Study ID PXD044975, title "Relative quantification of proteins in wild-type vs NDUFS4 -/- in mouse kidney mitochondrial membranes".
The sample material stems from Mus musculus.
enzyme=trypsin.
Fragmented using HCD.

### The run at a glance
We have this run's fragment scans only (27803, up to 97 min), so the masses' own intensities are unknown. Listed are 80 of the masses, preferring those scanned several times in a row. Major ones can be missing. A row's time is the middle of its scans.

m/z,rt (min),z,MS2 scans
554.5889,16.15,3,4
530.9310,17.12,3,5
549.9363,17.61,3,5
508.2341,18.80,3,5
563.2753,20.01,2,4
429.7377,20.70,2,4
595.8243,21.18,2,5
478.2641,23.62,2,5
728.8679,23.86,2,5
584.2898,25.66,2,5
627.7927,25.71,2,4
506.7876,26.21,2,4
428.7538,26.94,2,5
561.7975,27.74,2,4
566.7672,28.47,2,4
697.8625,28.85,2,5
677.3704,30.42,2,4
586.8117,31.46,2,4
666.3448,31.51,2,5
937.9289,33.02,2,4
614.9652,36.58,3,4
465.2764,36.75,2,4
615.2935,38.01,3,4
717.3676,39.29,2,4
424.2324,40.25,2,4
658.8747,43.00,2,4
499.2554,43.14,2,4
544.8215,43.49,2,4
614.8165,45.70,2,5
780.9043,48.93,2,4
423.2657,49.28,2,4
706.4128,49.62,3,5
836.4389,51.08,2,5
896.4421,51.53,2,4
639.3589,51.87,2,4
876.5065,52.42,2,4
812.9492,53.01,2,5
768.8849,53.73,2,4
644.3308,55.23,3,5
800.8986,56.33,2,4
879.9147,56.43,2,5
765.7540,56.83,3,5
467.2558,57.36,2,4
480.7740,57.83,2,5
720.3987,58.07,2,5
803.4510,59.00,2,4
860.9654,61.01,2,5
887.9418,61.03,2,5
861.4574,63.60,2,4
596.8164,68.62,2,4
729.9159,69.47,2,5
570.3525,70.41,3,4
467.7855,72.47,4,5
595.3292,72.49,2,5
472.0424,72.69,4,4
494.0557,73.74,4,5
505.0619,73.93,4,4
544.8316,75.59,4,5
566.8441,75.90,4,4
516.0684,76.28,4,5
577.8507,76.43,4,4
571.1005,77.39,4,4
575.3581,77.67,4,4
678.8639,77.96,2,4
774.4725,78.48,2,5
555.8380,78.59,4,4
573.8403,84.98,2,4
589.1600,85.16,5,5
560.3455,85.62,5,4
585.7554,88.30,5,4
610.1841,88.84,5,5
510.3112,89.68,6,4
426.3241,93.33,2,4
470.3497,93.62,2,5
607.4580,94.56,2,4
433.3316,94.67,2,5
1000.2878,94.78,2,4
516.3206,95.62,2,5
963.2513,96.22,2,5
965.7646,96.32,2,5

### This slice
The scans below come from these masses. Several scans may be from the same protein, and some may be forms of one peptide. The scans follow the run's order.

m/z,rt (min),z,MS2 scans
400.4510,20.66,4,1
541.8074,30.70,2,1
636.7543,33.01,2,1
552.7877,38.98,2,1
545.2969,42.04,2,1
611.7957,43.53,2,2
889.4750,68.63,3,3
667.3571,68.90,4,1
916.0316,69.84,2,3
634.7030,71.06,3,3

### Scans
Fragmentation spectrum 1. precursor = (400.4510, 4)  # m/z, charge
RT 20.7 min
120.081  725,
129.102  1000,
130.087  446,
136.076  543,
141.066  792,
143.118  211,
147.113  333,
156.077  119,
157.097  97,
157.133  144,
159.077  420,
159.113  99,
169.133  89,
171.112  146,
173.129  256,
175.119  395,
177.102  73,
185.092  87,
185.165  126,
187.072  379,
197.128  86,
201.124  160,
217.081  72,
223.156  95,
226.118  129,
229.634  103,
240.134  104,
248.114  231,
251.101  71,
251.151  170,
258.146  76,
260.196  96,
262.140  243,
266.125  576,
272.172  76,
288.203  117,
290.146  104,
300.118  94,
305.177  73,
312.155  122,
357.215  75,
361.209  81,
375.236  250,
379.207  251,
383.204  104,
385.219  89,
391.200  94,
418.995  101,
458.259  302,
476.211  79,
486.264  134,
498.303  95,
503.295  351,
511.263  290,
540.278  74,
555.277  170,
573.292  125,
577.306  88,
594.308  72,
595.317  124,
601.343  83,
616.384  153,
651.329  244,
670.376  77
Proposed sequence: ADPSDYNKIHPVDK (90%)
Peak annotations:
120.081  725 unassigned,
129.102  1000 y1-18,
130.087  446 y1-17,
136.076  543 immonium Y,
141.066  792 unassigned,
143.118  211 unassigned,
147.113  333 y1,
156.077  119 unassigned,
157.097  97 unassigned,
157.133  144 unassigned,
159.077  420 a2,
159.113  99 unassigned,
169.133  89 unassigned,
171.112  146 unassigned,
173.129  256 unassigned,
175.119  395 unassigned,
177.102  73 unassigned,
185.092  87 unassigned,
185.165  126 unassigned,
187.072  379 b2,
197.128  86 unassigned,
201.124  160 unassigned,
217.081  72 unassigned,
223.156  95 unassigned,
226.118  129 unassigned,
229.634  103 y4(2+),
240.134  104 unassigned,
248.114  231 unassigned,
251.101  71 unassigned,
251.151  170 unassigned,
258.146  76 unassigned,
260.196  96 unassigned,
262.140  243 y2,
266.125  576 unassigned,
272.172  76 unassigned,
288.203  117 unassigned,
290.146  104 unassigned,
300.118  94 DPS internal,
305.177  73 unassigned,
312.155  122 PVD internal,
357.215  75 unassigned,
361.209  81 y3,
375.236  250 unassigned,
379.207  251 unassigned,
383.204  104 unassigned,
385.219  89 unassigned,
391.200  94 unassigned,
418.995  101 unassigned,
458.259  302 y4,
476.211  79 unassigned,
486.264  134 unassigned,
498.303  95 unassigned,
503.295  351 unassigned,
511.263  290 unassigned,
540.278  74 unassigned,
555.277  170 unassigned,
573.292  125 unassigned,
577.306  88 y5-18,
594.308  72 unassigned,
595.317  124 y5,
601.343  83 unassigned,
616.384  153 unassigned,
651.329  244 unassigned,
670.376  77 unassigned

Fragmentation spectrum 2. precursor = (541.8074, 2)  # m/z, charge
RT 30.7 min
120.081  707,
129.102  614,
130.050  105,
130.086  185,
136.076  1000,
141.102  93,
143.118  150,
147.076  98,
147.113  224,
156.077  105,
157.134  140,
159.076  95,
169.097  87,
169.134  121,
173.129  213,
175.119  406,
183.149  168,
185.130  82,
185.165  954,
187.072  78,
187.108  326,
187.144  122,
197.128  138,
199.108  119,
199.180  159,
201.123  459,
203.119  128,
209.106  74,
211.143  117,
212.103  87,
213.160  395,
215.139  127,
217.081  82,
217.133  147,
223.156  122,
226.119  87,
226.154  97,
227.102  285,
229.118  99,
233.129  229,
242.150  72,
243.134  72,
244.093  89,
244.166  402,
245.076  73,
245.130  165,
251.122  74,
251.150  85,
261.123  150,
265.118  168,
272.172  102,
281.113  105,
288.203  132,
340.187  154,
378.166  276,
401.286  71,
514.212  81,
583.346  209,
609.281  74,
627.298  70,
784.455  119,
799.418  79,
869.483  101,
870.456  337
Proposed sequence: VLASEPEIPK (99%)
Peak annotations:
120.081  707 unassigned,
129.102  614 y1-18,
130.050  105 unassigned,
130.086  185 y1-17,
136.076  1000 unassigned,
141.102  93 unassigned,
143.118  150 unassigned,
147.076  98 unassigned,
147.113  224 y1,
156.077  105 unassigned,
157.134  140 unassigned,
159.076  95 unassigned,
169.097  87 unassigned,
169.134  121 unassigned,
173.129  213 unassigned,
175.119  406 unassigned,
183.149  168 unassigned,
185.130  82 unassigned,
185.165  954 a2,
187.072  78 unassigned,
187.108  326 unassigned,
187.144  122 unassigned,
197.128  138 unassigned,
199.108  119 unassigned,
199.180  159 unassigned,
201.123  459 unassigned,
203.119  128 unassigned,
209.106  74 unassigned,
211.143  117 unassigned,
212.103  87 unassigned,
213.160  395 b2,
215.139  127 unassigned,
217.081  82 unassigned,
217.133  147 unassigned,
223.156  122 unassigned,
226.119  87 unassigned,
226.154  97 y2-18,
227.102  285 unassigned,
229.118  99 unassigned,
233.129  229 unassigned,
242.150  72 unassigned,
243.134  72 unassigned,
244.093  89 unassigned,
244.166  402 y2,
245.076  73 unassigned,
245.130  165 unassigned,
251.122  74 unassigned,
251.150  85 unassigned,
261.123  150 unassigned,
265.118  168 unassigned,
272.172  102 unassigned,
281.113  105 unassigned,
288.203  132 unassigned,
340.187  154 PEI internal,
378.166  276 unassigned,
401.286  71 unassigned,
514.212  81 unassigned,
583.346  209 y5,
609.281  74 unassigned,
627.298  70 unassigned,
784.455  119 unassigned,
799.418  79 y7,
869.483  101 unassigned,
870.456  337 y8

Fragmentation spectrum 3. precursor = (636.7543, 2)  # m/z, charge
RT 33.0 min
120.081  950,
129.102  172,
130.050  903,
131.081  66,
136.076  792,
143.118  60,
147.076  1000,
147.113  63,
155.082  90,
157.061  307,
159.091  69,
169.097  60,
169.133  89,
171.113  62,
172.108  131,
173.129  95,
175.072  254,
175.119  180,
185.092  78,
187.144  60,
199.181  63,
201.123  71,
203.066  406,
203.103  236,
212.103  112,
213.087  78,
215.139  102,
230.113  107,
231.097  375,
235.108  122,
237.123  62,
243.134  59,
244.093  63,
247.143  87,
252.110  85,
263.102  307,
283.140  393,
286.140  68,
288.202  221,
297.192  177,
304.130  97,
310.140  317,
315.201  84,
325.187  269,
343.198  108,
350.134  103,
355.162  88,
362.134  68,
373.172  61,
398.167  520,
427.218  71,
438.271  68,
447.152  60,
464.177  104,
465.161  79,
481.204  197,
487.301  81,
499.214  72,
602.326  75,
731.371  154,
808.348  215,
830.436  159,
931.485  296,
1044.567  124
Proposed sequence: SDFDPGQDTYQ (99%)
Peak annotations:
120.081  950 immonium F,
129.102  172 unassigned,
130.050  903 y1-17,
131.081  66 unassigned,
136.076  792 immonium Y,
143.118  60 unassigned,
147.076  1000 y1,
147.113  63 unassigned,
155.082  90 PG internal,
157.061  307 unassigned,
159.091  69 unassigned,
169.097  60 unassigned,
169.133  89 unassigned,
171.113  62 unassigned,
172.108  131 unassigned,
173.129  95 unassigned,
175.072  254 a2,
175.119  180 unassigned,
185.092  78 DP-28 internal,
187.144  60 unassigned,
199.181  63 unassigned,
201.123  71 unassigned,
203.066  406 b2,
203.103  236 unassigned,
212.103  112 unassigned,
213.087  78 DP internal,
215.139  102 unassigned,
230.113  107 unassigned,
231.097  375 unassigned,
235.108  122 DF-28 internal,
237.123  62 unassigned,
243.134  59 unassigned,
244.093  63 QD internal,
247.143  87 unassigned,
252.110  85 unassigned,
263.102  307 DF internal,
283.140  393 PGQ internal,
286.140  68 unassigned,
288.202  221 unassigned,
297.192  177 unassigned,
304.130  97 unassigned,
310.140  317 y2,
315.201  84 unassigned,
325.187  269 unassigned,
343.198  108 unassigned,
350.134  103 b3,
355.162  88 unassigned,
362.134  68 unassigned,
373.172  61 unassigned,
398.167  520 DPGQ internal,
427.218  71 unassigned,
438.271  68 unassigned,
447.152  60 b4-18,
464.177  104 unassigned,
465.161  79 b4,
481.204  197 unassigned,
487.301  81 unassigned,
499.214  72 PGQDT internal,
602.326  75 unassigned,
731.371  154 unassigned,
808.348  215 y7,
830.436  159 unassigned,
931.485  296 unassigned,
1044.567  124 unassigned

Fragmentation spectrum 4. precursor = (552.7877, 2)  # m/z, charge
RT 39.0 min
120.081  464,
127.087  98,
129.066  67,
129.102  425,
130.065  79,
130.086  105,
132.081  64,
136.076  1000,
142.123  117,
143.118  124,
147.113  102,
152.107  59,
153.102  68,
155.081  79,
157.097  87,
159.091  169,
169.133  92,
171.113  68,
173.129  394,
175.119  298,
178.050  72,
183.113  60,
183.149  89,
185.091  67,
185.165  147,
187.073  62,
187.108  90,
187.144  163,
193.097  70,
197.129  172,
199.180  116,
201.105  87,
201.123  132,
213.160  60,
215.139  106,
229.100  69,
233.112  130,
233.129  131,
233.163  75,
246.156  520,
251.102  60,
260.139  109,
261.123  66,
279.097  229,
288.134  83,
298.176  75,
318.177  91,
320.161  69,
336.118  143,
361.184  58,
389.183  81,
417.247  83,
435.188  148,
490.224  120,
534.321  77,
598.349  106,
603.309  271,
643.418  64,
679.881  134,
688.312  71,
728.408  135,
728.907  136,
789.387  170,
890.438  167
Proposed sequence: LTTWLEDAR (99%)
Peak annotations:
120.081  464 unassigned,
127.087  98 unassigned,
129.066  67 unassigned,
129.102  425 unassigned,
130.065  79 unassigned,
130.086  105 unassigned,
132.081  64 unassigned,
136.076  1000 unassigned,
142.123  117 unassigned,
143.118  124 unassigned,
147.113  102 unassigned,
152.107  59 unassigned,
153.102  68 unassigned,
155.081  79 unassigned,
157.097  87 unassigned,
159.091  169 immonium W,
169.133  92 unassigned,
171.113  68 unassigned,
173.129  394 unassigned,
175.119  298 y1,
178.050  72 unassigned,
183.113  60 unassigned,
183.149  89 unassigned,
185.091  67 unassigned,
185.165  147 unassigned,
187.073  62 unassigned,
187.108  90 unassigned,
187.144  163 a2,
193.097  70 unassigned,
197.129  172 b2-18,
199.180  116 unassigned,
201.105  87 unassigned,
201.123  132 unassigned,
213.160  60 unassigned,
215.139  106 b2,
229.100  69 unassigned,
233.112  130 unassigned,
233.129  131 unassigned,
233.163  75 unassigned,
246.156  520 y2,
251.102  60 unassigned,
260.139  109 unassigned,
261.123  66 unassigned,
279.097  229 unassigned,
288.134  83 unassigned,
298.176  75 b3-18,
318.177  91 unassigned,
320.161  69 unassigned,
336.118  143 unassigned,
361.184  58 y3,
389.183  81 TTW internal,
417.247  83 unassigned,
435.188  148 unassigned,
490.224  120 y4,
534.321  77 unassigned,
598.349  106 unassigned,
603.309  271 y5,
643.418  64 unassigned,
679.881  134 unassigned,
688.312  71 unassigned,
728.408  135 unassigned,
728.907  136 unassigned,
789.387  170 y6,
890.438  167 y7

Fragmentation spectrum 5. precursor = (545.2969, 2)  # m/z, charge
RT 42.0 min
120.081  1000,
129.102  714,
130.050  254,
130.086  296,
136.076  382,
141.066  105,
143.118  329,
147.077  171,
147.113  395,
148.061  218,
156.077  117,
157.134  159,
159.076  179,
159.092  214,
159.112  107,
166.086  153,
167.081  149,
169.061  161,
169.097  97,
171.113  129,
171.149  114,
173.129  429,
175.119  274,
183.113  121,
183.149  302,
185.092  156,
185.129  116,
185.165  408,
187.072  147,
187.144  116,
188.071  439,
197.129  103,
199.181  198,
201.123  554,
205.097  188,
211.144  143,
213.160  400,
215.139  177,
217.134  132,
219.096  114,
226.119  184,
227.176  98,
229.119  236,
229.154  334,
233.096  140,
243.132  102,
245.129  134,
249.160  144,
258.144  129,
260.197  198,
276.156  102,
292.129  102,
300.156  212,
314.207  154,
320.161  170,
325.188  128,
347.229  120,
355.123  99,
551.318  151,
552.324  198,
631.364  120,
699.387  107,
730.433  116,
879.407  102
Proposed sequence: EMVVELIEK (70%)
Peak annotations:
120.081  1000 unassigned,
129.102  714 y1-18,
130.050  254 unassigned,
130.086  296 y1-17,
136.076  382 unassigned,
141.066  105 unassigned,
143.118  329 unassigned,
147.077  171 unassigned,
147.113  395 y1,
148.061  218 unassigned,
156.077  117 unassigned,
157.134  159 unassigned,
159.076  179 unassigned,
159.092  214 unassigned,
159.112  107 unassigned,
166.086  153 unassigned,
167.081  149 unassigned,
169.061  161 unassigned,
169.097  97 unassigned,
171.113  129 unassigned,
171.149  114 unassigned,
173.129  429 unassigned,
175.119  274 unassigned,
183.113  121 unassigned,
183.149  302 unassigned,
185.092  156 unassigned,
185.129  116 unassigned,
185.165  408 unassigned,
187.072  147 unassigned,
187.144  116 unassigned,
188.071  439 unassigned,
197.129  103 unassigned,
199.181  198 unassigned,
201.123  554 unassigned,
205.097  188 unassigned,
211.144  143 unassigned,
213.160  400 unassigned,
215.139  177 unassigned,
217.134  132 unassigned,
219.096  114 unassigned,
226.119  184 unassigned,
227.176  98 unassigned,
229.119  236 unassigned,
229.154  334 unassigned,
233.096  140 a2,
243.132  102 unassigned,
245.129  134 unassigned,
249.160  144 unassigned,
258.144  129 y2-18,
260.197  198 unassigned,
276.156  102 y2,
292.129  102 unassigned,
300.156  212 unassigned,
314.207  154 unassigned,
320.161  170 unassigned,
325.188  128 unassigned,
347.229  120 unassigned,
355.123  99 unassigned,
551.318  151 unassigned,
552.324  198 unassigned,
631.364  120 y5,
699.387  107 unassigned,
730.433  116 y6,
879.407  102 unassigned

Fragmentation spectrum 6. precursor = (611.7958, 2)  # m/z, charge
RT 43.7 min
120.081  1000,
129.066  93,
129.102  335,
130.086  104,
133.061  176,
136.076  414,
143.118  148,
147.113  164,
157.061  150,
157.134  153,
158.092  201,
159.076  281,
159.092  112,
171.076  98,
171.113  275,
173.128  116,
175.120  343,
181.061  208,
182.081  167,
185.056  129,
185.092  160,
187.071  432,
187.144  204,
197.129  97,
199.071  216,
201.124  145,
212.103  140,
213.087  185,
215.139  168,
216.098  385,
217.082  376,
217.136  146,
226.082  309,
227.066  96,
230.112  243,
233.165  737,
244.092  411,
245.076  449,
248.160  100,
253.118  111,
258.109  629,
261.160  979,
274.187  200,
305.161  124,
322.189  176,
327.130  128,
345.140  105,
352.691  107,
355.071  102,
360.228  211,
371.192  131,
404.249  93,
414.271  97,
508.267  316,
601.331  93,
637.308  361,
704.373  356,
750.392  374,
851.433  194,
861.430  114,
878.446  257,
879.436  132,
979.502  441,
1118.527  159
Proposed sequence: NETQIEWFR (99%)
Peak annotations:
120.081  1000 immonium F,
129.066  93 unassigned,
129.102  335 unassigned,
130.086  104 unassigned,
133.061  176 unassigned,
136.076  414 unassigned,
143.118  148 unassigned,
147.113  164 unassigned,
157.061  150 unassigned,
157.134  153 unassigned,
158.092  201 y1-17,
159.076  281 unassigned,
159.092  112 immonium W,
171.076  98 unassigned,
171.113  275 unassigned,
173.128  116 unassigned,
175.120  343 y1,
181.061  208 unassigned,
182.081  167 unassigned,
185.056  129 unassigned,
185.092  160 unassigned,
187.071  432 unassigned,
187.144  204 unassigned,
197.129  97 unassigned,
199.071  216 unassigned,
201.124  145 unassigned,
212.103  140 unassigned,
213.087  185 unassigned,
215.139  168 unassigned,
216.098  385 a2,
217.082  376 unassigned,
217.136  146 unassigned,
226.082  309 b2-18,
227.066  96 b2-17,
230.112  243 unassigned,
233.165  737 unassigned,
244.092  411 b2,
245.076  449 unassigned,
248.160  100 unassigned,
253.118  111 unassigned,
258.109  629 unassigned,
261.160  979 unassigned,
274.187  200 unassigned,
305.161  124 y2-17,
322.189  176 y2,
327.130  128 b3-18,
345.140  105 b3,
352.691  107 unassigned,
355.071  102 unassigned,
360.228  211 unassigned,
371.192  131 QIE internal,
404.249  93 unassigned,
414.271  97 unassigned,
508.267  316 y3,
601.331  93 unassigned,
637.308  361 y4,
704.373  356 unassigned,
750.392  374 y5,
851.433  194 unassigned,
861.430  114 y6-17,
878.446  257 y6,
879.436  132 unassigned,
979.502  441 y7,
1118.527  159 unassigned

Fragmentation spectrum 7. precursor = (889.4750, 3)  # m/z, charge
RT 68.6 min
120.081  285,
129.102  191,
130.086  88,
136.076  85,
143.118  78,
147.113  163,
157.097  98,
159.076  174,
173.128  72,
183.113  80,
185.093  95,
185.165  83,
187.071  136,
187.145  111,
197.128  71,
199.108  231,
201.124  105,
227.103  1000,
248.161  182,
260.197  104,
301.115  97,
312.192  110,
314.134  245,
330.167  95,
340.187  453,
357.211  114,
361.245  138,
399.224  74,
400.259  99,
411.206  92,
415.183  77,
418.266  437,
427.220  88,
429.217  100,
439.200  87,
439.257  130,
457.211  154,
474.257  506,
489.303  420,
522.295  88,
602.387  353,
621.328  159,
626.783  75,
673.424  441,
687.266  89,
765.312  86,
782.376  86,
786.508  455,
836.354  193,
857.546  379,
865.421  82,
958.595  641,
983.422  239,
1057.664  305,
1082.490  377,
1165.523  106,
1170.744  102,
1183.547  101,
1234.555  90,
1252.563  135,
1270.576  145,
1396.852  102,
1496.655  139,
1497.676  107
Proposed sequence: DANPETHAFVTSPEIVTALAIAGTLK (99%)
Peak annotations:
120.081  285 immonium F,
129.102  191 y1-18,
130.086  88 y1-17,
136.076  85 unassigned,
143.118  78 unassigned,
147.113  163 y1,
157.097  98 SP-28 internal,
159.076  174 a2,
173.128  72 unassigned,
183.113  80 unassigned,
185.093  95 SP internal,
185.165  83 unassigned,
187.071  136 b2,
187.145  111 unassigned,
197.128  71 unassigned,
199.108  231 PE-28 internal,
201.124  105 y4-17(2+),
227.103  1000 PE internal,
248.161  182 unassigned,
260.197  104 y2,
301.115  97 b3,
312.192  110 unassigned,
314.134  245 SPE internal,
330.167  95 unassigned,
340.187  453 PEI internal,
357.211  114 TALA internal,
361.245  138 y3,
399.224  74 unassigned,
400.259  99 y4-18,
411.206  92 unassigned,
415.183  77 TSPE internal,
418.266  437 y4,
427.220  88 SPEI internal,
429.217  100 unassigned,
439.200  87 unassigned,
439.257  130 PEIV internal,
457.211  154 unassigned,
474.257  506 unassigned,
489.303  420 y5,
522.295  88 unassigned,
602.387  353 y6,
621.328  159 unassigned,
626.783  75 b12-18(2+),
673.424  441 y7,
687.266  89 unassigned,
765.312  86 b7,
782.376  86 unassigned,
786.508  455 y8,
836.354  193 b8,
857.546  379 y9,
865.421  82 unassigned,
958.595  641 y10,
983.422  239 b9,
1057.664  305 y11,
1082.490  377 b10,
1165.523  106 b11-18,
1170.744  102 y12,
1183.547  101 b11,
1234.555  90 unassigned,
1252.563  135 b12-18,
1270.576  145 b12,
1396.852  102 y14,
1496.655  139 b14,
1497.676  107 unassigned

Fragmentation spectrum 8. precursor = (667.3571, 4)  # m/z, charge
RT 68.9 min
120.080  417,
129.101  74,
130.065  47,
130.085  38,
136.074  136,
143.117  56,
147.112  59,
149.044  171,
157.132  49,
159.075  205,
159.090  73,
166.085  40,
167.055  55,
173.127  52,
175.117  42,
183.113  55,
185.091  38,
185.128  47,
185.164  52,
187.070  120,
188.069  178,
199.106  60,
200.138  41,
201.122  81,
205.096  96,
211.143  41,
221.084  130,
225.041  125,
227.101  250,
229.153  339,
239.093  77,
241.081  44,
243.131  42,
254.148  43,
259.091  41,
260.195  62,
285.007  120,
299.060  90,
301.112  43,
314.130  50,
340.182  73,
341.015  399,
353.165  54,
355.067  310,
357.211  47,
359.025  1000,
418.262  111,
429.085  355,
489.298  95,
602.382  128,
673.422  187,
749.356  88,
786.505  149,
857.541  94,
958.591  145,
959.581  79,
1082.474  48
The same neutral mass as scan 7, at another charge and at about the same time. The peaks in common include scan 7's y2, y4, y5, y6, y7, y8, y9 and y10.
Proposed sequence: DANPETHAFVTSPEIVTALAIAGTLK (90%)
Peak annotations:
120.080  417 immonium F,
129.101  74 y1-18,
130.065  47 unassigned,
130.085  38 y1-17,
136.074  136 unassigned,
143.117  56 unassigned,
147.112  59 y1,
149.044  171 unassigned,
157.132  49 unassigned,
159.075  205 a2,
159.090  73 unassigned,
166.085  40 unassigned,
167.055  55 unassigned,
173.127  52 unassigned,
175.117  42 unassigned,
183.113  55 unassigned,
185.091  38 unassigned,
185.128  47 unassigned,
185.164  52 unassigned,
187.070  120 b2,
188.069  178 unassigned,
199.106  60 unassigned,
200.138  41 unassigned,
201.122  81 y4-17(2+),
205.096  96 unassigned,
211.143  41 unassigned,
221.084  130 unassigned,
225.041  125 unassigned,
227.101  250 unassigned,
229.153  339 unassigned,
239.093  77 unassigned,
241.081  44 unassigned,
243.131  42 unassigned,
254.148  43 unassigned,
259.091  41 unassigned,
260.195  62 y2,
285.007  120 unassigned,
299.060  90 unassigned,
301.112  43 b3,
314.130  50 SPE internal,
340.182  73 PEI internal,
341.015  399 unassigned,
353.165  54 unassigned,
355.067  310 unassigned,
357.211  47 TALA internal,
359.025  1000 unassigned,
418.262  111 y4,
429.085  355 unassigned,
489.298  95 y5,
602.382  128 y6,
673.422  187 y7,
749.356  88 unassigned,
786.505  149 y8,
857.541  94 y9,
958.591  145 y10,
959.581  79 unassigned,
1082.474  48 b10

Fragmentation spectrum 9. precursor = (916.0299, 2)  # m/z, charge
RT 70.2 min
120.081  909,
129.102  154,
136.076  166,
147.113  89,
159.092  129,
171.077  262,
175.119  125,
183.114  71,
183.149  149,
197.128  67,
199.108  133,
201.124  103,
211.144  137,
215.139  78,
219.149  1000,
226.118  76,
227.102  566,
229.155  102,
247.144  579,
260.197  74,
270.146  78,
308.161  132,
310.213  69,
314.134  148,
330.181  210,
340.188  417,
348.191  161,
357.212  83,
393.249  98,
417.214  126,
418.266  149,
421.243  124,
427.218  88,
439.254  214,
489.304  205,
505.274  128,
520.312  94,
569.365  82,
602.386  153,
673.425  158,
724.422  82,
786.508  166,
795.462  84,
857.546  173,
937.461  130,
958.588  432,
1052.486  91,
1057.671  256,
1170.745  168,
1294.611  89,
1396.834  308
Against scan 8, the neutral mass is about 835.35 Da lighter. Recurring here: that scan's y2, y4, y5, y6, y7, y8, y9 and y10.
Proposed sequence: FVTSPEIVTALAIAGTLK (99%)
Peak annotations:
120.081  909 immonium F,
129.102  154 y1-18,
136.076  166 unassigned,
147.113  89 y1,
159.092  129 unassigned,
171.077  262 unassigned,
175.119  125 unassigned,
183.114  71 VT-18 internal,
183.149  149 unassigned,
197.128  67 TL-18 internal,
199.108  133 PE-28 internal,
201.124  103 VT internal,
211.144  137 unassigned,
215.139  78 TL internal,
219.149  1000 a2,
226.118  76 unassigned,
227.102  566 PE internal,
229.155  102 unassigned,
247.144  579 b2,
260.197  74 y2,
270.146  78 unassigned,
308.161  132 unassigned,
310.213  69 unassigned,
314.134  148 SPE internal,
330.181  210 b3-18,
340.188  417 PEI internal,
348.191  161 b3,
357.212  83 TALA internal,
393.249  98 unassigned,
417.214  126 b4-18,
418.266  149 y4,
421.243  124 unassigned,
427.218  88 SPEI internal,
439.254  214 PEIV internal,
489.304  205 y5,
505.274  128 unassigned,
520.312  94 unassigned,
569.365  82 unassigned,
602.386  153 y6,
673.425  158 y7,
724.422  82 unassigned,
786.508  166 y8,
795.462  84 unassigned,
857.546  173 y9,
937.461  130 unassigned,
958.588  432 y10,
1052.486  91 unassigned,
1057.671  256 y11,
1170.745  168 y12,
1294.611  89 unassigned,
1396.834  308 y14

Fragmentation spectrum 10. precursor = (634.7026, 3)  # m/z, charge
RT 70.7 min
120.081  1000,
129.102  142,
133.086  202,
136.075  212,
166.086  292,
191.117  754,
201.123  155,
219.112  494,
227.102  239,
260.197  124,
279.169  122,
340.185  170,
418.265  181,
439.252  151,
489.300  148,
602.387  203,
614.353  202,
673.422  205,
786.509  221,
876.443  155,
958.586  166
Relative to scan 9, this peptide measures about 71.04 Da heavier. Shared peaks include scan 9's y2, y4, y5, y6, y7, y8 and y10.
Proposed sequence: AFVTSPEIVTALAIAGTLK (90%)
Peak annotations:
120.081  1000 immonium F,
129.102  142 y1-18,
133.086  202 unassigned,
136.075  212 unassigned,
166.086  292 unassigned,
191.117  754 a2,
201.123  155 y4-17(2+),
219.112  494 b2,
227.102  239 PE internal,
260.197  124 y2,
279.169  122 unassigned,
340.185  170 PEI internal,
418.265  181 y4,
439.252  151 PEIV internal,
489.300  148 y5,
602.387  203 y6,
614.353  202 unassigned,
673.422  205 y7,
786.509  221 y8,
876.443  155 unassigned,
958.586  166 y10

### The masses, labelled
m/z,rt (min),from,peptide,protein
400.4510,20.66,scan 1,ADPSDYNKIHPVDK,Aco2
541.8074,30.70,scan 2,VLASEPEIPK,Ak2
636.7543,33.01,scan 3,SDFDPGQDTYQ,Aco2
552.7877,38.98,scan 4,LTTWLEDAR,Rab2a
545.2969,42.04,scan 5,EMVVELIEK (uncertain),"Ak2, if the peptide is right"
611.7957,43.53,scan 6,NETQIEWFR,Aco2
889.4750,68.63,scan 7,DANPETHAFVTSPEIVTALAIAGTLK,Aco2
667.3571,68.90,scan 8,DANPETHAFVTSPEIVTALAIAGTLK,Aco2
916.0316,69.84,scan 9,FVTSPEIVTALAIAGTLK,Aco2
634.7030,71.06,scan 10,AFVTSPEIVTALAIAGTLK,Aco2

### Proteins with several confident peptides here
- Scans 1, 3, 6, 7, 8, 9 and 10: 6 peptides of Aconitate hydratase, mitochondrial (Aco2, Q99KI0). These scans cover residues 481-506, 535-545, 710-723 and 759-767 of its 780 residues.